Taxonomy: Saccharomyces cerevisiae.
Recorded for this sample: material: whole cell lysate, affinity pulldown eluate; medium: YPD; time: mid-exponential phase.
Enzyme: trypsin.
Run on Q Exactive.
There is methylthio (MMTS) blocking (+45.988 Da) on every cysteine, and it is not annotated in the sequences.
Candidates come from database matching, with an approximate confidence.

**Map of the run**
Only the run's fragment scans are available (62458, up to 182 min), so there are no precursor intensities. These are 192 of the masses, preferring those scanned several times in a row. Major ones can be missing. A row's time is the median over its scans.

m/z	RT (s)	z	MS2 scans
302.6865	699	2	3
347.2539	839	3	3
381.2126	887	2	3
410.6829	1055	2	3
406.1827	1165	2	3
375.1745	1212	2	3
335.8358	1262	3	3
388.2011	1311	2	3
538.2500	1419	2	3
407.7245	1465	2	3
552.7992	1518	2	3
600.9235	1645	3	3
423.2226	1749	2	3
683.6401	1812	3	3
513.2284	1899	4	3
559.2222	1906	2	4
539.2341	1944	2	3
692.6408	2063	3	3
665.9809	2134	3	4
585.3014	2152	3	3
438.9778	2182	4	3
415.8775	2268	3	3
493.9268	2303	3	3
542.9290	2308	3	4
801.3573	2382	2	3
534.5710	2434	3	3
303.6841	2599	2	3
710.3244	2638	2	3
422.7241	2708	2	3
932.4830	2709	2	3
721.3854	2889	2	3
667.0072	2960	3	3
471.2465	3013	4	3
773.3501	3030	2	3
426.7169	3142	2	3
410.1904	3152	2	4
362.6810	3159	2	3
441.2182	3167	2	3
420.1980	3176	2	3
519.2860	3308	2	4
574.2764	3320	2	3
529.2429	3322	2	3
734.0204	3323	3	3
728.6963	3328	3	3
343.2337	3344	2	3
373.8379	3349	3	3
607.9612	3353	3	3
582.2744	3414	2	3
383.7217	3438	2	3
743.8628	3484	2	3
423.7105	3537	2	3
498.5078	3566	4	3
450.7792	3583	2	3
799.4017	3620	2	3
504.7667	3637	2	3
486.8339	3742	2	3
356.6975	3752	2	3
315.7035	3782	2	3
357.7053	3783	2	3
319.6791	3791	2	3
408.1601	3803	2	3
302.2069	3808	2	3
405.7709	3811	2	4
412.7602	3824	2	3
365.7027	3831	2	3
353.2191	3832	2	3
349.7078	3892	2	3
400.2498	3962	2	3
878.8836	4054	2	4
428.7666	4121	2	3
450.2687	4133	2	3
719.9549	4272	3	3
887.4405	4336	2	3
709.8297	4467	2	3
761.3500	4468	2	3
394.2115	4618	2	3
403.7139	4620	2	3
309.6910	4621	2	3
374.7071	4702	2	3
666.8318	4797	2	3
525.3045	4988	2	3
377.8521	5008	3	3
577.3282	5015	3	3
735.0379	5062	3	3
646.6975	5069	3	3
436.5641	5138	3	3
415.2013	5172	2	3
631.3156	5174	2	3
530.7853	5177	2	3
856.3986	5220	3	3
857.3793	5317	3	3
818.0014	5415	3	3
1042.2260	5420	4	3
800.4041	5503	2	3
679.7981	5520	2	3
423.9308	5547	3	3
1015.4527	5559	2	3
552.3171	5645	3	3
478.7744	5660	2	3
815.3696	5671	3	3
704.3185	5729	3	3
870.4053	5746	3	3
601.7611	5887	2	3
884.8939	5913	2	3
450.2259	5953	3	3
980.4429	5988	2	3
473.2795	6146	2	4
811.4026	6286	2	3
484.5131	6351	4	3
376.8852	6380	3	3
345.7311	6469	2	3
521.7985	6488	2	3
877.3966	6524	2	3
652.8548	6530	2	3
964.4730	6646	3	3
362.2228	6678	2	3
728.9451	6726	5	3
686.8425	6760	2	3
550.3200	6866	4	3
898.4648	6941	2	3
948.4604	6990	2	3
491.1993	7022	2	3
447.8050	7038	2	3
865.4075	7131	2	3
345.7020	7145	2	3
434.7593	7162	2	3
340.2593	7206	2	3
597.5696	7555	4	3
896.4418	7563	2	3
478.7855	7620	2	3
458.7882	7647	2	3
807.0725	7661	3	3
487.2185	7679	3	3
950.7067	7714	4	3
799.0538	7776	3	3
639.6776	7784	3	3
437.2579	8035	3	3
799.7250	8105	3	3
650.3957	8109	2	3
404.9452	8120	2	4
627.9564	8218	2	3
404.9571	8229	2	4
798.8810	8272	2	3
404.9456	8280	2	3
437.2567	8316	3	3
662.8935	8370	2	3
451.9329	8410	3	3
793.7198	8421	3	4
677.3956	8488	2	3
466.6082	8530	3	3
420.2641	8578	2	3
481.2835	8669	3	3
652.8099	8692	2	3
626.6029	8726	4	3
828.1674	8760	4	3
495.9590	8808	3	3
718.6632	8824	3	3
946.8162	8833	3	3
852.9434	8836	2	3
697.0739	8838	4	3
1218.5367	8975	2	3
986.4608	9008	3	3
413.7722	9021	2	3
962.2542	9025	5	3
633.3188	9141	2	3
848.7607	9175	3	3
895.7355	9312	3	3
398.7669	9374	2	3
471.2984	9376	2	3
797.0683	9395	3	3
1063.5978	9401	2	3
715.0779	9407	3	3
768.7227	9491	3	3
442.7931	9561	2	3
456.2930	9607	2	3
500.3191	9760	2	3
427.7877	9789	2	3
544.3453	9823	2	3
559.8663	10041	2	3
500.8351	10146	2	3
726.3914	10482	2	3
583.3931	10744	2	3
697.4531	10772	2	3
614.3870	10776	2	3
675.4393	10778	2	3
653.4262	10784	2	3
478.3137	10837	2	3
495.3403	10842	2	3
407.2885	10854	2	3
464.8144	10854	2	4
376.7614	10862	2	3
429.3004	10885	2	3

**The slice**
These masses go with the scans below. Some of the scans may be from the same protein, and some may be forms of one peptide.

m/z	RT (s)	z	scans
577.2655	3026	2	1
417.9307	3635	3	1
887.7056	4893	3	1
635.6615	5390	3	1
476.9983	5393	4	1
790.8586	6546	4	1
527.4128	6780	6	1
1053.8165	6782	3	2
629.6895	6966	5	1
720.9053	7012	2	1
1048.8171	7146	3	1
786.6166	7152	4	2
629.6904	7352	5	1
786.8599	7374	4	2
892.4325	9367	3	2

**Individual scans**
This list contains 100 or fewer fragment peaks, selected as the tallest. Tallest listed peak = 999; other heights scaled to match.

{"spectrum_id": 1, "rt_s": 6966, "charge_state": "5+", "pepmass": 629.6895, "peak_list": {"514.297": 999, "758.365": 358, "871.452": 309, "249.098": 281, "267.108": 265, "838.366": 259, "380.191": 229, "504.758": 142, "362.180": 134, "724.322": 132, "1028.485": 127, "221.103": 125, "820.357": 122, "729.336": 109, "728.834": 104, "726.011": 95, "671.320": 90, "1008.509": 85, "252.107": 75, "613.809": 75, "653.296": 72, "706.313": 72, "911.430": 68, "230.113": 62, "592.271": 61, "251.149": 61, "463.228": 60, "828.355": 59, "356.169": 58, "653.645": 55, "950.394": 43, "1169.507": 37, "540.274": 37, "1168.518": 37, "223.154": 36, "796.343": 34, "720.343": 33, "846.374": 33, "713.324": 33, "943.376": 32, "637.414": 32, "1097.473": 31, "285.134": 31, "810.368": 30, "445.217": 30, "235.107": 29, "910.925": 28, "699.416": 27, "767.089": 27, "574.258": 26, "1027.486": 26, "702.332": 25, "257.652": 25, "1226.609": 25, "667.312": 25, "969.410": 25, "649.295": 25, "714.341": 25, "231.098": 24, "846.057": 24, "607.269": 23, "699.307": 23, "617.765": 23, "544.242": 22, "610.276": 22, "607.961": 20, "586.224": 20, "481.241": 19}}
Ion assignments:
- y4, 514.30
- y4^2+, 257.65
- y6 +ED, 758.37
- y7 +I, 871.45
- y8 +H, 1008.51
- y8^2+, 504.76
- y9^2+ +A, 540.27
- y10 +F, 1226.61
- y10^2+, 613.81
- y11^2+ +D, 671.32
- y12^2+ +N[+0.9840], 728.83
- y15^2+ +NHL, 910.93
- y17^3+ +FH, 702.33
- y18^3+ +A, 726.01
- b2 +EH, 267.11
- b3 +L, 380.19
- b4 +T, 481.24
- b5 +E, 610.28
- b6 +G, 667.31
- b7 +G, 724.32
- b8 +N, 838.37
- b9 +M, 969.41
- b2-18, 249.10
- b3-18, 362.18
- b4-18, 463.23
- b5-18, 592.27
- b6-18, 649.30
- b7-18, 706.31
- b8-18, 820.36
- b11-18, 1169.51
- a8, 810.37
- internal HL-28, 223.15
- internal TE, 231.10
- internal HL, 251.15
- internal HN, 252.11
- internal FH, 285.13
- internal AFH, 356.17
- y12^2+ iso1, 729.34
Candidate sequences:
- EHLTEGGNMAFHNHLN[+0.9840]DFAHIEDPLER, probability 90%
- EHLTEGGNMAFHN[+0.9840]HLNDFAHIEDPLER, probability 10%
Source protein: Inorganic phosphate transporter PHO84 (PHO84, P25297)

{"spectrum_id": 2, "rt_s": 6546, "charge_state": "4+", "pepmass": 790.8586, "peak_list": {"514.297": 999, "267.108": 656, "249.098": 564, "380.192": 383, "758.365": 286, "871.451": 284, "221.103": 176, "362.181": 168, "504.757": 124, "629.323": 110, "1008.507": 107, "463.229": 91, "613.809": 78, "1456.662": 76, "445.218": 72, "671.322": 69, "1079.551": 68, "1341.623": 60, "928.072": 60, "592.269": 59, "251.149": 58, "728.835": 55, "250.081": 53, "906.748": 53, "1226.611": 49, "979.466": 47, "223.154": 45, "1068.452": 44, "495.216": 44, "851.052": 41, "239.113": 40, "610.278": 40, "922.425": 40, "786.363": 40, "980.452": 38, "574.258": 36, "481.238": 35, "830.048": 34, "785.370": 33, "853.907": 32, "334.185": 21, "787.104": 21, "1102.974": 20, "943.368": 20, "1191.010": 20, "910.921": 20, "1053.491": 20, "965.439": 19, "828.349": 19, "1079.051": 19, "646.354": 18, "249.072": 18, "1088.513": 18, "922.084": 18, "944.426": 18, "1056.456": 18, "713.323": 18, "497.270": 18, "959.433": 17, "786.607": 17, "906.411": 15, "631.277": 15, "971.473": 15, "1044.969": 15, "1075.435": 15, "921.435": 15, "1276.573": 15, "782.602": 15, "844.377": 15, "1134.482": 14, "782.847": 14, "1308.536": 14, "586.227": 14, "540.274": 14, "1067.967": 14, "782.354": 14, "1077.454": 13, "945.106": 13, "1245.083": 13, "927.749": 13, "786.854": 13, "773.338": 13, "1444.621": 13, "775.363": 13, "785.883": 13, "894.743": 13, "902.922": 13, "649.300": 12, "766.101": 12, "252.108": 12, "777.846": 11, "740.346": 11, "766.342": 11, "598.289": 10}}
Compared with scan 1, this peptide measures about 15.99 Da heavier. The peaks in common include that scan's y8, y8^2+, y9^2+, y10, y10^2+, y11^2+, y12^2+ and y15^2+.
Ion assignments:
- y4, 514.30
- y5 +D, 629.32
- y6 +E, 758.37
- y7 +I, 871.45
- y8 +H, 1008.51
- y8^2+, 504.76
- y9 +A, 1079.55
- y9^2+, 540.27
- y10 +F, 1226.61
- y10^2+, 613.81
- y11 +D, 1341.62
- y11^2+, 671.32
- y12 +N[+0.9840], 1456.66
- y12^2+, 728.84
- y13^2+ +L, 785.37
- y14^2+ +H, 853.91
- y15^2+ +N, 910.92
- y16^2+ +H, 979.47
- y18^2+ +AF, 1088.51
- y22^3+, 851.05
- y24^3+ +TE, 927.75
- y25^3+ +L, 965.44
- b2 +EH, 267.11
- b3 +L, 380.19
- b4 +T, 481.24
- b5 +E, 610.28
- y4-17, 497.27
- y6-18, 740.35
- b2-18, 249.10
- b3-18, 362.18
- b4-18, 463.23
- b5-18, 592.27
- b6-18, 649.30
- b12-64, 1276.57
- b15-17^2+, 844.38
- b19-17^2+, 1068.45
- a2, 239.11
- precursor-18^4+, 786.36
- precursor-17^4+, 786.61
- internal HL-28, 223.15
- internal HL, 251.15
- internal HN, 252.11
- internal HIED, 495.22
- precursor-17^4+ iso1, 786.85
- precursor-17^4+ iso2, 787.10
Candidate sequences:
- EHLTEGGNM[+15.9949]AFHNHLN[+0.9840]DFAHIEDPLER, probability 99%
Source protein: Inorganic phosphate transporter PHO84 (PHO84, P25297)

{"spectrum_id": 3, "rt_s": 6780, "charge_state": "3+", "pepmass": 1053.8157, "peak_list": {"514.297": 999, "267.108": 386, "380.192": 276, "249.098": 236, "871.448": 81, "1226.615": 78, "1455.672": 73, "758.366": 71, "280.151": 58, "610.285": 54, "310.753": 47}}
Against scan 2, this peptide measures about 0.98 Da lighter. The peaks in common include scan 2's b2, b3, b5, y4, y6, y7 and y10. Shifted by that mass: scan 2's y12 to 1455.67.
Ion assignments:
- y4, 514.30
- y6 +ED, 758.37
- y7 +I, 871.45
- y10 +FAH, 1226.62
- y12 +ND, 1455.67
- b2 +EH, 267.11
- b3 +L, 380.19
- b5 +TE, 610.29
- b2-18, 249.10
Candidate sequences:
- EHLTEGGNM[+15.9949]AFHNHLNDFAHIEDPLER, probability 90%
Source protein: Inorganic phosphate transporter PHO84 (PHO84, P25297)

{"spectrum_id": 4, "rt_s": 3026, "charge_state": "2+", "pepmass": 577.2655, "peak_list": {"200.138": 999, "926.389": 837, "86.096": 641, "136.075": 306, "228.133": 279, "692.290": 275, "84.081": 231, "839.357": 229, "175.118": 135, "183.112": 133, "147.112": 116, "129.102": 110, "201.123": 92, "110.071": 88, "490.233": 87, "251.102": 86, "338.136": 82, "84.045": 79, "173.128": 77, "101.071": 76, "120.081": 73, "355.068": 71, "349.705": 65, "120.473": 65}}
Ion assignments:
- y1 +R, 175.12
- y4 +NNS, 490.23
- y6 +SD, 692.29
- y7 +F, 839.36
- y8 +S, 926.39
- b2 +NI, 228.13
- y6-17^2+, 338.14
- a2, 200.14
- internal IS-28, 173.13
- internal IS-18, 183.11
- internal IS, 201.12
- imm(L/I), 86.10
- imm(F), 120.08
Candidate sequences:
- NISFSDNNSR, probability 99%
Source protein: SWI/SNF chromatin-remodeling complex subunit SWI1 (SWI1, P09547)

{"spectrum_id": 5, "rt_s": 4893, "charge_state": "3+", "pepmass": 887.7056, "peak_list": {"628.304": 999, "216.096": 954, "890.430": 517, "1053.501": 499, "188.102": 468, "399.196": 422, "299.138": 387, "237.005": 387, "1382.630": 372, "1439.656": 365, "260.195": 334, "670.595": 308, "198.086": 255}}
Ion assignments:
- y3 +HDK, 399.20
- y5 +TQ, 628.30
- y7 +YV, 890.43
- y8 +Y, 1053.50
- y11 +SNQ, 1382.63
- y12 +G, 1439.66
- b2 +NT, 216.10
- b2-18, 198.09
- a2, 188.10
Candidate sequences:
- NTSDYYYEDAGSNQYYVTQHDK, probability 90%
Source protein: SWI/SNF chromatin-remodeling complex subunit SWI1 (SWI1, P09547)

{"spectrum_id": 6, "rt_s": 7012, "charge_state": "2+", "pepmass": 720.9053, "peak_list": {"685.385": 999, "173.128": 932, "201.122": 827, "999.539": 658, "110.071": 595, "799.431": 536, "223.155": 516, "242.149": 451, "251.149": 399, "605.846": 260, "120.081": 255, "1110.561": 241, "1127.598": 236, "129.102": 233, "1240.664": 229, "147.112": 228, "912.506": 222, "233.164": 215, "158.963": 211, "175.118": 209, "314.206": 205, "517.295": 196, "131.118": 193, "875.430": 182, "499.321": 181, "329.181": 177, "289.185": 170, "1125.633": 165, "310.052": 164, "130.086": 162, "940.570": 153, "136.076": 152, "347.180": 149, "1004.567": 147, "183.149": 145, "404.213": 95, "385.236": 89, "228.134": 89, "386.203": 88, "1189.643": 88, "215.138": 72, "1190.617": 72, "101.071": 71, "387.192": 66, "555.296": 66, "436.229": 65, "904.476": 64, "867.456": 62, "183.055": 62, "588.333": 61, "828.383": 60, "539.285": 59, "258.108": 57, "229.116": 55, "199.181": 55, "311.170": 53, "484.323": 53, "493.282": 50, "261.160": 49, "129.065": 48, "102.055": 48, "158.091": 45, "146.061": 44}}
Ion assignments:
- y1 +K, 147.11
- y3 +QE, 404.21
- y4 +L, 517.30
- y5 +A, 588.33
- y6 +P, 685.39
- y7 +N, 799.43
- y8 +L, 912.51
- y9 +S, 999.54
- y10 +Q, 1127.60
- b2 +SI, 201.12
- b3 +L, 314.21
- y1-18, 129.10
- y1-17, 130.09
- y3-18, 386.20
- y10-18^2+, 555.30
- a2, 173.13
- internal LN, 228.13
- internal LQ, 242.15
- internal QE, 258.11
- internal LQS-18, 311.17
- internal LQS, 329.18
- imm(Q), 101.07
- imm(E), 102.06
Candidate sequences:
- SILQSLNPALQEK, probability 99%
Source protein: SWI/SNF chromatin-remodeling complex subunit SWI1 (SWI1, P09547)

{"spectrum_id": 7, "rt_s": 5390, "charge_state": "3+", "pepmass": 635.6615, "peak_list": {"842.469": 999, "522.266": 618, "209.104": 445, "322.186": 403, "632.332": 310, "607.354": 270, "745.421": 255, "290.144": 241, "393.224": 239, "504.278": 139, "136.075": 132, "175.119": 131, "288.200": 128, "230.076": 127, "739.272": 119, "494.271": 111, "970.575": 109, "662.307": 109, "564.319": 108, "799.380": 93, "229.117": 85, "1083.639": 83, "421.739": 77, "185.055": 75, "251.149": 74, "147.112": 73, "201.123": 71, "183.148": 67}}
Ion assignments:
- y1 +R, 175.12
- y2 +I, 288.20
- y4 +SE, 504.28
- y5 +Q, 632.33
- y6 +L, 745.42
- y7 +P, 842.47
- y7^2+, 421.74
- y8 +K, 970.58
- y9 +I, 1083.64
- b2 +DN, 230.08
- imm(Y), 136.08
Candidate sequences:
- DNADDKYIKPLQSEIR, probability 99%
Source protein: Probable dolichyl-phosphate-mannose--protein mannosyltransferase 7 (PMT7, Q06644)

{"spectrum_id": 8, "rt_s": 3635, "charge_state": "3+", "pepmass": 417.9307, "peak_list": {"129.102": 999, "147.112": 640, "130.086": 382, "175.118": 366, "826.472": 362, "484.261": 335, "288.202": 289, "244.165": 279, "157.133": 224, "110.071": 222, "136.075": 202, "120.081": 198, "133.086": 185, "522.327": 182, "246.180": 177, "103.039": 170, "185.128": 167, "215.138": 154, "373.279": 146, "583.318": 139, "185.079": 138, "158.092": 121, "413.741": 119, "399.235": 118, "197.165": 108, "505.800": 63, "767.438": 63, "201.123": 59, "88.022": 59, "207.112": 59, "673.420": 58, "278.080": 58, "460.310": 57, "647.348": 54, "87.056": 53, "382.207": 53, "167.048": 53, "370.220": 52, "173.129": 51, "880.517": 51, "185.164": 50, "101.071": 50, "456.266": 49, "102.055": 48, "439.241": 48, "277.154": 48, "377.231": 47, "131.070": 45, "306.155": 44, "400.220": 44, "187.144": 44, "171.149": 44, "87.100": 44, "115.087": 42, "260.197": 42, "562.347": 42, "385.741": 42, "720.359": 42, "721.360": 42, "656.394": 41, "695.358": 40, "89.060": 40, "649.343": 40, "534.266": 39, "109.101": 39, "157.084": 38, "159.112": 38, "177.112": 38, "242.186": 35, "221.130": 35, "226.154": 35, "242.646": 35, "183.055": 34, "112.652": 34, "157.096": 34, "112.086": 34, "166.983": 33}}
Ion assignments:
- y1 +K, 147.11
- y2 +P, 244.17
- y7, 826.47
- y7^2+, 413.74
- y9^2+ +AL, 505.80
- y10^2+ +I, 562.35
- b2 +KI, 242.19
- y1-18, 129.10
- y1-17, 130.09
- y2-18, 226.15
- internal PTRVE, 583.32
- imm(E), 102.06
- imm(R-17), 112.09
Candidate sequences:
- KIALPTRVEPK, probability 99%
Source protein: Vacuolar transporter chaperone complex subunit 1 (VTC1, P40046)

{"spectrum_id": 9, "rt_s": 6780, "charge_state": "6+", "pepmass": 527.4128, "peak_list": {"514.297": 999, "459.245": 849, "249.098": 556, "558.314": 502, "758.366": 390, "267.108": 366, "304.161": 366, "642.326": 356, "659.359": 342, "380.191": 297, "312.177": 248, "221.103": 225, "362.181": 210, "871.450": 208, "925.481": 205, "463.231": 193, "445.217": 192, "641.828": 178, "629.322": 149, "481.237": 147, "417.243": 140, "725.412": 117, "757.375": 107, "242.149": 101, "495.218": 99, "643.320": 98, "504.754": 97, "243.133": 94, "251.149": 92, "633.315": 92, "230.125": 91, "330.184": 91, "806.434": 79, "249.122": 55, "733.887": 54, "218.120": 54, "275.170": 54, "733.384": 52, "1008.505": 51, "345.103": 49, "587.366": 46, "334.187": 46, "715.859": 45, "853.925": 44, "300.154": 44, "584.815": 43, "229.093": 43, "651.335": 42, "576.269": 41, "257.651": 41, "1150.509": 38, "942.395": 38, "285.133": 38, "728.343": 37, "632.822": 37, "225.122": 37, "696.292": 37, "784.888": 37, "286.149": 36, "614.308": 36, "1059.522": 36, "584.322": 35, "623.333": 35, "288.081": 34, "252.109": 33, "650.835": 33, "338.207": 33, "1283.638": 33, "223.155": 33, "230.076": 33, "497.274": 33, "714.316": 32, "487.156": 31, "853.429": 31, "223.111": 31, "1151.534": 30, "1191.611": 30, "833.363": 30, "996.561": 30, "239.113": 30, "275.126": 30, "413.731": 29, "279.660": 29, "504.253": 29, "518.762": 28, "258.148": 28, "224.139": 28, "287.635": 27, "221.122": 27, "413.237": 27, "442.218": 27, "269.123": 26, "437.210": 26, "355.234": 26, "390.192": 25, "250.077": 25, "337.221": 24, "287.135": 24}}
Same neutral mass as scan 3, at another charge and at about the same time. Recurring here: that scan's b2, b3, y4, y6 and y7.
Ion assignments:
- y2 +ER, 304.16
- y3 +L, 417.24
- y4 +P, 514.30
- y4^2+, 257.65
- y5 +D, 629.32
- y6 +E, 758.37
- y7 +I, 871.45
- y8 +H, 1008.51
- y8^2+, 504.75
- y12^2+, 728.34
- y13^2+ +L, 784.89
- b2 +EH, 267.11
- b3 +L, 380.19
- b4 +T, 481.24
- y2-18, 286.15
- y2-17, 287.14
- y4-17, 497.27
- b2-18, 249.10
- b3-18, 362.18
- b4-18, 463.23
- a2, 239.11
- internal HL-28, 223.16
- internal IE-18, 225.12
- internal GGN, 229.09
- internal ND, 230.08
- internal IE, 243.13
- internal HL, 251.15
- internal HN, 252.11
- internal FH, 285.13
- internal HIED, 495.22
Candidate sequences:
- EHLTEGGNM[+15.9949]AFHNHLNDFAHIEDPLER, probability 99%
Source protein: Inorganic phosphate transporter PHO84 (PHO84, P25297)

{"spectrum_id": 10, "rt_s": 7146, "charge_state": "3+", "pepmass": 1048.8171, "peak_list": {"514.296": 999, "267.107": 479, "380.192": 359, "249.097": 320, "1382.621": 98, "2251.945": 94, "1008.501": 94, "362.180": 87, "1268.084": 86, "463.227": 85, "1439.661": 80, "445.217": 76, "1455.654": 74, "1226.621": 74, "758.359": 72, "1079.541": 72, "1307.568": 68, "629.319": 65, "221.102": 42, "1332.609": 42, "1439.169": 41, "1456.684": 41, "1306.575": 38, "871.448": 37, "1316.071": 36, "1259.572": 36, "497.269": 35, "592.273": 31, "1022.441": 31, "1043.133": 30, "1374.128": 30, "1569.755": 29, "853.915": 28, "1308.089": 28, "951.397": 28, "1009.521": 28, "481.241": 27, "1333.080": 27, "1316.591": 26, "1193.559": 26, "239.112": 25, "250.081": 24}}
Same neutral mass as scan 1, at another charge, but 3 min later. The peaks in common include scan 1's b2, b3, b4, y4, y6, y7, y8 and y10.
Ion assignments:
- y4, 514.30
- y5 +D, 629.32
- y6 +E, 758.36
- y7 +I, 871.45
- y8 +H, 1008.50
- y9 +A, 1079.54
- y10 +F, 1226.62
- y12 +N[+0.9840]D, 1456.68
- y13 +L, 1569.76
- y14^2+ +H, 853.92
- y22^2+, 1268.08
- y23^2+ +E, 1332.61
- y25^2+ +LT, 1439.66
- b2 +EH, 267.11
- b3 +L, 380.19
- b4 +T, 481.24
- b23^2+, 1316.07
- y4-17, 497.27
- y22-17^2+, 1259.57
- y24-18^2+, 1374.13
- b2-18, 249.10
- b3-18, 362.18
- b4-18, 463.23
- b5-18, 592.27
- b9-18, 951.40
- b10-18, 1022.44
- b12-18, 1306.58
- b12-17, 1307.57
- a2, 239.11
- precursor-17^3+, 1043.13
Candidate sequences:
- EHLTEGGNMAFHNHLN[+0.9840]DFAHIEDPLER, probability 95%
Source protein: Inorganic phosphate transporter PHO84 (PHO84, P25297)

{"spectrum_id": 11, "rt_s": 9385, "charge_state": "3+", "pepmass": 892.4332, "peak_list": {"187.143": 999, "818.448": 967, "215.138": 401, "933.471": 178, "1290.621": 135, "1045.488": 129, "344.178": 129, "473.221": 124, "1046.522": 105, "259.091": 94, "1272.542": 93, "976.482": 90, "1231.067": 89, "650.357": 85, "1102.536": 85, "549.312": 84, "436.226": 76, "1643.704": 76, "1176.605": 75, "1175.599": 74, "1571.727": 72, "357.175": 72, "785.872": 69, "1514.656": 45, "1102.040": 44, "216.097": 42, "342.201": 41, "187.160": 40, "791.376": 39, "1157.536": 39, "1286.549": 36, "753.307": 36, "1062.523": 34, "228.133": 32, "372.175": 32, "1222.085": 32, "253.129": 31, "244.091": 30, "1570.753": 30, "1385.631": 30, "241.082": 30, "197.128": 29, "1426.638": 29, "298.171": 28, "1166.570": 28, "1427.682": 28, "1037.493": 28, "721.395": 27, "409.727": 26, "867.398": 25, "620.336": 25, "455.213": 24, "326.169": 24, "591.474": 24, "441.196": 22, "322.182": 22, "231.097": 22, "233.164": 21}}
Ion assignments:
- y2 +FR, 322.18
- y3 +N, 436.23
- y4 +L, 549.31
- y5 +T, 650.36
- y6 +A, 721.40
- y7 +P, 818.45
- y7^2+, 409.73
- y8 +D, 933.47
- y10 +EI, 1175.60
- y11 +D, 1290.62
- y12 +H, 1427.68
- internal IDP, 326.17
- internal TLE, 344.18
- internal EIN, 357.18
- internal LEE, 372.18
- internal EIDP, 455.21
- internal TLEE, 473.22
- y10 iso1, 1176.61
Candidate sequences:
- KTLEEINEQYHDEIDPATLNFR, probability 99%
Source protein: a variant or close relative of Inorganic phosphate transporter PHO84 (PHO84, P25297)

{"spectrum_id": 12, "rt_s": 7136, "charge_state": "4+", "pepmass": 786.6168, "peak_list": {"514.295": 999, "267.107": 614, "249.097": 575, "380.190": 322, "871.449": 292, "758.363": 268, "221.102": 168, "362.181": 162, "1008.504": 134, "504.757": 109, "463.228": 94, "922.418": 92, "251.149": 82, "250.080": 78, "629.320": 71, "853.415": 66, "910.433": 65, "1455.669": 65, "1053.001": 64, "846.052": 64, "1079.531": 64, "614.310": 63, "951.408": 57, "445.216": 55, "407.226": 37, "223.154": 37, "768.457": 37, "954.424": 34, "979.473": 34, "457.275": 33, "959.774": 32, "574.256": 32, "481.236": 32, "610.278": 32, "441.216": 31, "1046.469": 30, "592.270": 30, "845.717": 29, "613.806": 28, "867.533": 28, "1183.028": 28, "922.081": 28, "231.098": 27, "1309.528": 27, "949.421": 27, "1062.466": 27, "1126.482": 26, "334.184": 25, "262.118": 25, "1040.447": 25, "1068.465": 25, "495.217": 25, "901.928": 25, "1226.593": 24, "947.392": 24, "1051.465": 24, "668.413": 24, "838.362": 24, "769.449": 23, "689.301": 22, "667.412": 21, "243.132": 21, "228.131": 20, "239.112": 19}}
Relative to scan 1, this peptide measures about 0.97 Da lighter. Shared peaks include that scan's b8, y4, y6, y7, y8, y8^2+, y10 and y10^2+. Moved by the same mass, divided by the ion's charge: scan 1's y15^2+ to 910.43.
Ion assignments:
- y4, 514.30
- y5 +D, 629.32
- y6 +E, 758.36
- y7 +I, 871.45
- y8 +H, 1008.50
- y8^2+, 504.76
- y9 +A, 1079.53
- y10 +F, 1226.59
- y10^2+, 613.81
- y12 +ND, 1455.67
- y14^2+ +HL, 853.42
- y15^2+ +N, 910.43
- y24^3+, 922.08
- y25^3+ +L, 959.77
- b2 +EH, 267.11
- b3 +L, 380.19
- b4 +T, 481.24
- b5 +E, 610.28
- b8 +GGN, 838.36
- b10 +MA, 1040.45
- b19^2+, 1068.47
- y15-17^2+, 901.93
- b2-18, 249.10
- b3-18, 362.18
- b4-18, 463.23
- b5-18, 592.27
- a2, 239.11
- internal HL-28, 223.15
- internal LN, 228.13
- internal TE, 231.10
- internal IE, 243.13
- internal HL, 251.15
- internal HIED, 495.22
Candidate sequences:
- EHLTEGGNMAFHNHLNDFAHIEDPLER, probability 99%
Source protein: Inorganic phosphate transporter PHO84 (PHO84, P25297)

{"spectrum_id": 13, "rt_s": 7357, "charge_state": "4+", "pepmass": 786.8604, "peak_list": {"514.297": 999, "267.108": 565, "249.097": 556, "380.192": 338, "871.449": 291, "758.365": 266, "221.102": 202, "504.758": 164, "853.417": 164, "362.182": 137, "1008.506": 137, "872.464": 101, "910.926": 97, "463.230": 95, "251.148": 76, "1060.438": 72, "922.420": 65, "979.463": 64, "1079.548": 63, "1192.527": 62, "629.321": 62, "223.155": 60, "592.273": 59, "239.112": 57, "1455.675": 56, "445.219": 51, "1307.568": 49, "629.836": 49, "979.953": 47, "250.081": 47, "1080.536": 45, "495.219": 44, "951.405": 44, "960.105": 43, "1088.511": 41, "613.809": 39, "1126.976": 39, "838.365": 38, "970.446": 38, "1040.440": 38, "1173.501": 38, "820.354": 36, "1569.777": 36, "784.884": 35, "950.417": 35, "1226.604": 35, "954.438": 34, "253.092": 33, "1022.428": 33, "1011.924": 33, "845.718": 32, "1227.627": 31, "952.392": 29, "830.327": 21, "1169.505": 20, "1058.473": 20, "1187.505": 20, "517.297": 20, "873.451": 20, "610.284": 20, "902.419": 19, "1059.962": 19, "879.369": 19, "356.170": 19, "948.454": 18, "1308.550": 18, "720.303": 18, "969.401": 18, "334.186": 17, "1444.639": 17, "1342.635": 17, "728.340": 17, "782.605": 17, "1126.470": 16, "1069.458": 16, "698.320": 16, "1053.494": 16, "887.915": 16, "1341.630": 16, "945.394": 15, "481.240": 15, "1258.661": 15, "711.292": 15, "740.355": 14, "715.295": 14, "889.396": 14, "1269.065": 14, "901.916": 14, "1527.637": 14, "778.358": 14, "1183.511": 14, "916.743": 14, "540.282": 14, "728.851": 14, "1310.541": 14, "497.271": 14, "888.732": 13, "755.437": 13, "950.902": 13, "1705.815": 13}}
The same neutral mass as scan 1, in a different charge state, but 7 min later. A modification may sit on another residue here, which would move the fragments between the two sites. Recurring here: that scan's y6, y7, y8, y8^2+, y9^2+, y10, y10^2+ and y15^2+.
Ion assignments:
- y4, 514.30
- y5 +D, 629.32
- y6 +E, 758.37
- y7 +I, 871.45
- y8 +H, 1008.51
- y8^2+, 504.76
- y9 +A, 1079.55
- y9^2+, 540.28
- y10 +F, 1226.60
- y10^2+, 613.81
- y11 +D, 1341.63
- y12 +N, 1455.68
- y12^2+, 728.34
- y13^2+ +L, 784.88
- y14 +H, 1705.82
- y14^2+, 853.42
- y15^2+ +N[+0.9840], 910.93
- y16^2+ +H, 979.46
- y18^2+ +AF, 1088.51
- y22^3+, 845.72
- y23^3+ +E, 888.73
- y24^3+ +T, 922.42
- y25^3+ +L, 960.11
- b2 +EH, 267.11
- b3 +L, 380.19
- b4 +T, 481.24
- b5 +E, 610.28
- b8 +GGN, 838.37
- b9 +M, 969.40
- b10 +A, 1040.44
- b11 +F, 1187.51
- b13^2+ +HN[+0.9840], 720.30
- y4-17, 497.27
- y6-18, 740.36
- y15-18^2+, 901.92
- y15-17^2+, 902.42
- y16-18^2+, 970.45
- b2-18, 249.10
- b3-18, 362.18
- b4-18, 463.23
- b5-18, 592.27
- b8-18, 820.35
- b9-18, 951.41
- b9-17, 952.39
- b10-18, 1022.43
- b11-18, 1169.51
- b13-18^2+, 711.29
- b17-18^2+, 950.90
- b19-18^2+, 1059.96
- b19-17^2+, 1060.44
- a2, 239.11
- precursor-17^4+, 782.61
- internal HL-28, 223.16
- internal HL, 251.15
- internal HN[+0.9840], 253.09
- internal AFH, 356.17
- internal HIED, 495.22
- y11 iso1, 1342.64
Candidate sequences:
- EHLTEGGNMAFHN[+0.9840]HLNDFAHIEDPLER, probability 99%
Source protein: Inorganic phosphate transporter PHO84 (PHO84, P25297)

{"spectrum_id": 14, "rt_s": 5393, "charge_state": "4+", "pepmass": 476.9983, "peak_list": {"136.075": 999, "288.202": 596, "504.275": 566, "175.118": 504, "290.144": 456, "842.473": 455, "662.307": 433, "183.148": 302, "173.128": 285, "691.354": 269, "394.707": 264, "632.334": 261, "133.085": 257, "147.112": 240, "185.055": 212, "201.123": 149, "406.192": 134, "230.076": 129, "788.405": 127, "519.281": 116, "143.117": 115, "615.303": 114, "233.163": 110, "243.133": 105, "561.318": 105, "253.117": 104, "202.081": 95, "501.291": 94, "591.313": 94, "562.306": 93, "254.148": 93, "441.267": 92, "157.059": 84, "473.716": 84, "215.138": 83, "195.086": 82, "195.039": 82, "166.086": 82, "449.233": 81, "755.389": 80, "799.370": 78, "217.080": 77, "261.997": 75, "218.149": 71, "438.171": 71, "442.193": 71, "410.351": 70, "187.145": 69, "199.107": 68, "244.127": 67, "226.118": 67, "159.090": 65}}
The same neutral mass as scan 7, at another charge and at about the same time. The peaks in common include that scan's b2, y1, y2, y4, y5 and y7.
Ion assignments:
- y1 +R, 175.12
- y2 +I, 288.20
- y4 +SE, 504.28
- y5 +Q, 632.33
- y7 +PL, 842.47
- b2 +DN, 230.08
- y4-17^2+, 244.13
- y5-17, 615.30
- a2, 202.08
- imm(Y), 136.08
Candidate sequences:
- DNADDKYIKPLQSEIR, probability 90%
Source protein: Probable dolichyl-phosphate-mannose--protein mannosyltransferase 7 (PMT7, Q06644)

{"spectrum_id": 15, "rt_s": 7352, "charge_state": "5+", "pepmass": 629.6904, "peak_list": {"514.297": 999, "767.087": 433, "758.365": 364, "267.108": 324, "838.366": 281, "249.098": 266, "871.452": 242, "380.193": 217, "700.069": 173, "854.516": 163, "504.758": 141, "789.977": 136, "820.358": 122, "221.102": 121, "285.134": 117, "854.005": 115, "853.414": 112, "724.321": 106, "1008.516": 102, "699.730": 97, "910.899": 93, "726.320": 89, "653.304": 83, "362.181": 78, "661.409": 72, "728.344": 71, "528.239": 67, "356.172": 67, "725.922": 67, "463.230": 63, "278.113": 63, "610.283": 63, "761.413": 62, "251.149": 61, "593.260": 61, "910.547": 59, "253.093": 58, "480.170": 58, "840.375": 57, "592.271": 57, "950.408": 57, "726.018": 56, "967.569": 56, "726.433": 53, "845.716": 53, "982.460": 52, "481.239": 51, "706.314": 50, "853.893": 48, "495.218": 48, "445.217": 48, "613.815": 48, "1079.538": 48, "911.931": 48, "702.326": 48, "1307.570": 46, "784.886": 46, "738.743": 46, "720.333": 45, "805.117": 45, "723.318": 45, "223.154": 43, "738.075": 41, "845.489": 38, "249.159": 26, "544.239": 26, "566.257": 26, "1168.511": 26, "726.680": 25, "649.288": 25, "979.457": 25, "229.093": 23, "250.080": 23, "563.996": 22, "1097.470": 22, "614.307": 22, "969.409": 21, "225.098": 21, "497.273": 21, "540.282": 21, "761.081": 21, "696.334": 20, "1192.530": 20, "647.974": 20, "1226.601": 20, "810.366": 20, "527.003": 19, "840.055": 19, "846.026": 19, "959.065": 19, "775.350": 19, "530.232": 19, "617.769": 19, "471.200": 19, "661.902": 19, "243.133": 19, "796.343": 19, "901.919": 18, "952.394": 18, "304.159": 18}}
Same neutral mass as scan 13, in a different charge state and at about the same time. Shared peaks include scan 13's y9^2+, y10, y10^2+, y12^2+, y13^2+, y14^2+, y16^2+ and y22^3+.
Ion assignments:
- y2 +ER, 304.16
- y4 +PL, 514.30
- y6 +ED, 758.37
- y7 +I, 871.45
- y8 +H, 1008.52
- y8^2+, 504.76
- y9 +A, 1079.54
- y9^2+, 540.28
- y10 +F, 1226.60
- y10^2+, 613.82
- y12^2+ +ND, 728.34
- y13^2+ +L, 784.89
- y14^2+ +H, 853.41
- y16^2+ +HN[+0.9840], 979.46
- y16^3+, 653.30
- y17^3+ +F, 702.33
- y18^3+ +A, 726.02
- y22^3+, 845.72
- b2 +EH, 267.11
- b3 +L, 380.19
- b4 +T, 481.24
- b5 +E, 610.28
- b7 +GG, 724.32
- b8 +N, 838.37
- b9 +M, 969.41
- b21^3+, 796.34
- y4-17, 497.27
- y15-18^2+, 901.92
- b2-18, 249.10
- b3-18, 362.18
- b4-18, 463.23
- b5-18, 592.27
- b6-18, 649.29
- b7-18, 706.31
- b8-18, 820.36
- b9-17, 952.39
- a7, 696.33
- a8, 810.37
- internal HL-28, 223.15
- internal HN[+0.9840]-28, 225.10
- internal GGN, 229.09
- internal IE, 243.13
- internal HL, 251.15
- internal HN[+0.9840], 253.09
- internal FH, 285.13
- internal AFH, 356.17
- internal AFHN[+0.9840], 471.20
- internal HIED, 495.22
Candidate sequences:
- EHLTEGGNMAFHN[+0.9840]HLNDFAHIEDPLER, probability 95%
Source protein: Inorganic phosphate transporter PHO84 (PHO84, P25297)

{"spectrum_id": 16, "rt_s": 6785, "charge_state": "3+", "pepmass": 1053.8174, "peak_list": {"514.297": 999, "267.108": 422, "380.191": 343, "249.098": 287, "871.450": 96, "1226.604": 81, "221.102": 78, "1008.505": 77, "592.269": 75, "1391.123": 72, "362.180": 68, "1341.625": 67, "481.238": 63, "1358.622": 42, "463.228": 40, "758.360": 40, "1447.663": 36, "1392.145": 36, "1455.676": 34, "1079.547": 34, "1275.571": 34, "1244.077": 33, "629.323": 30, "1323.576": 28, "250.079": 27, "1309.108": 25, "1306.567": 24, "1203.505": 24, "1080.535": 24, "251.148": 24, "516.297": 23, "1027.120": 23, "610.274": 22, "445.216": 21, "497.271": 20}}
Same neutral mass as scan 9, at another charge and at about the same time. Shared peaks include that scan's b2, b3, b4, y4, y5, y6, y7 and y8.
Ion assignments:
- y4, 514.30
- y5 +D, 629.32
- y6 +E, 758.36
- y7 +I, 871.45
- y8 +H, 1008.51
- y9 +A, 1079.55
- y10 +F, 1226.60
- y11 +D, 1341.63
- y12 +N, 1455.68
- y22^2+, 1275.57
- b2 +EH, 267.11
- b3 +L, 380.19
- b4 +T, 481.24
- b5 +E, 610.27
- b11, 1203.51
- b23^2+, 1323.58
- y4-17, 497.27
- b2-18, 249.10
- b3-18, 362.18
- b4-18, 463.23
- b5-18, 592.27
- internal HL, 251.15
Candidate sequences:
- EHLTEGGNM[+15.9949]AFHNHLNDFAHIEDPLER, probability 99%
Source protein: Inorganic phosphate transporter PHO84 (PHO84, P25297)

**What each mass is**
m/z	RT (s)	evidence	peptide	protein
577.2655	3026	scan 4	NISFSDNNSR	SWI1
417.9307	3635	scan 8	KIALPTRVEPK	VTC1
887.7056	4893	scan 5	NTSDYYYEDAGSNQYYVTQHDK	SWI1
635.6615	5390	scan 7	DNADDKYIKPLQSEIR	PMT7
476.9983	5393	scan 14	DNADDKYIKPLQSEIR	PMT7
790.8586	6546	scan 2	EHLTEGGNM[+15.9949]AFHNHLN[+0.9840]DFAHIEDPLER	PHO84
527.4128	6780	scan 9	EHLTEGGNM[+15.9949]AFHNHLNDFAHIEDPLER	PHO84
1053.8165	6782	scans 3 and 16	EHLTEGGNM[+15.9949]AFHNHLNDFAHIEDPLER	PHO84
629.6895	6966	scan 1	EHLTEGGNMAFHNHLN[+0.9840]DFAHIEDPLER (site uncertain)	PHO84
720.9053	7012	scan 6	SILQSLNPALQEK	SWI1
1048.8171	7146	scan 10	EHLTEGGNMAFHNHLN[+0.9840]DFAHIEDPLER	PHO84
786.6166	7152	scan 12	EHLTEGGNMAFHNHLNDFAHIEDPLER	PHO84
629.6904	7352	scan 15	EHLTEGGNMAFHN[+0.9840]HLNDFAHIEDPLER	PHO84
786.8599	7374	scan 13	EHLTEGGNMAFHN[+0.9840]HLNDFAHIEDPLER	PHO84
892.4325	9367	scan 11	KTLEEINEQYHDEIDPATLNFR	a variant or close relative of PHO84

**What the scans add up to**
- Scans 1, 2, 3, 9, 10, 11, 12, 13, 15 and 16: 2 peptides of Inorganic phosphate transporter PHO84 (PHO84, P25297) or of its close relatives.
- Scans 4, 5 and 6: 3 peptides of SWI/SNF chromatin-remodeling complex subunit SWI1 (SWI1, P09547). These scans cover residues 387-399, 773-794 and 927-936 of its 1314 residues.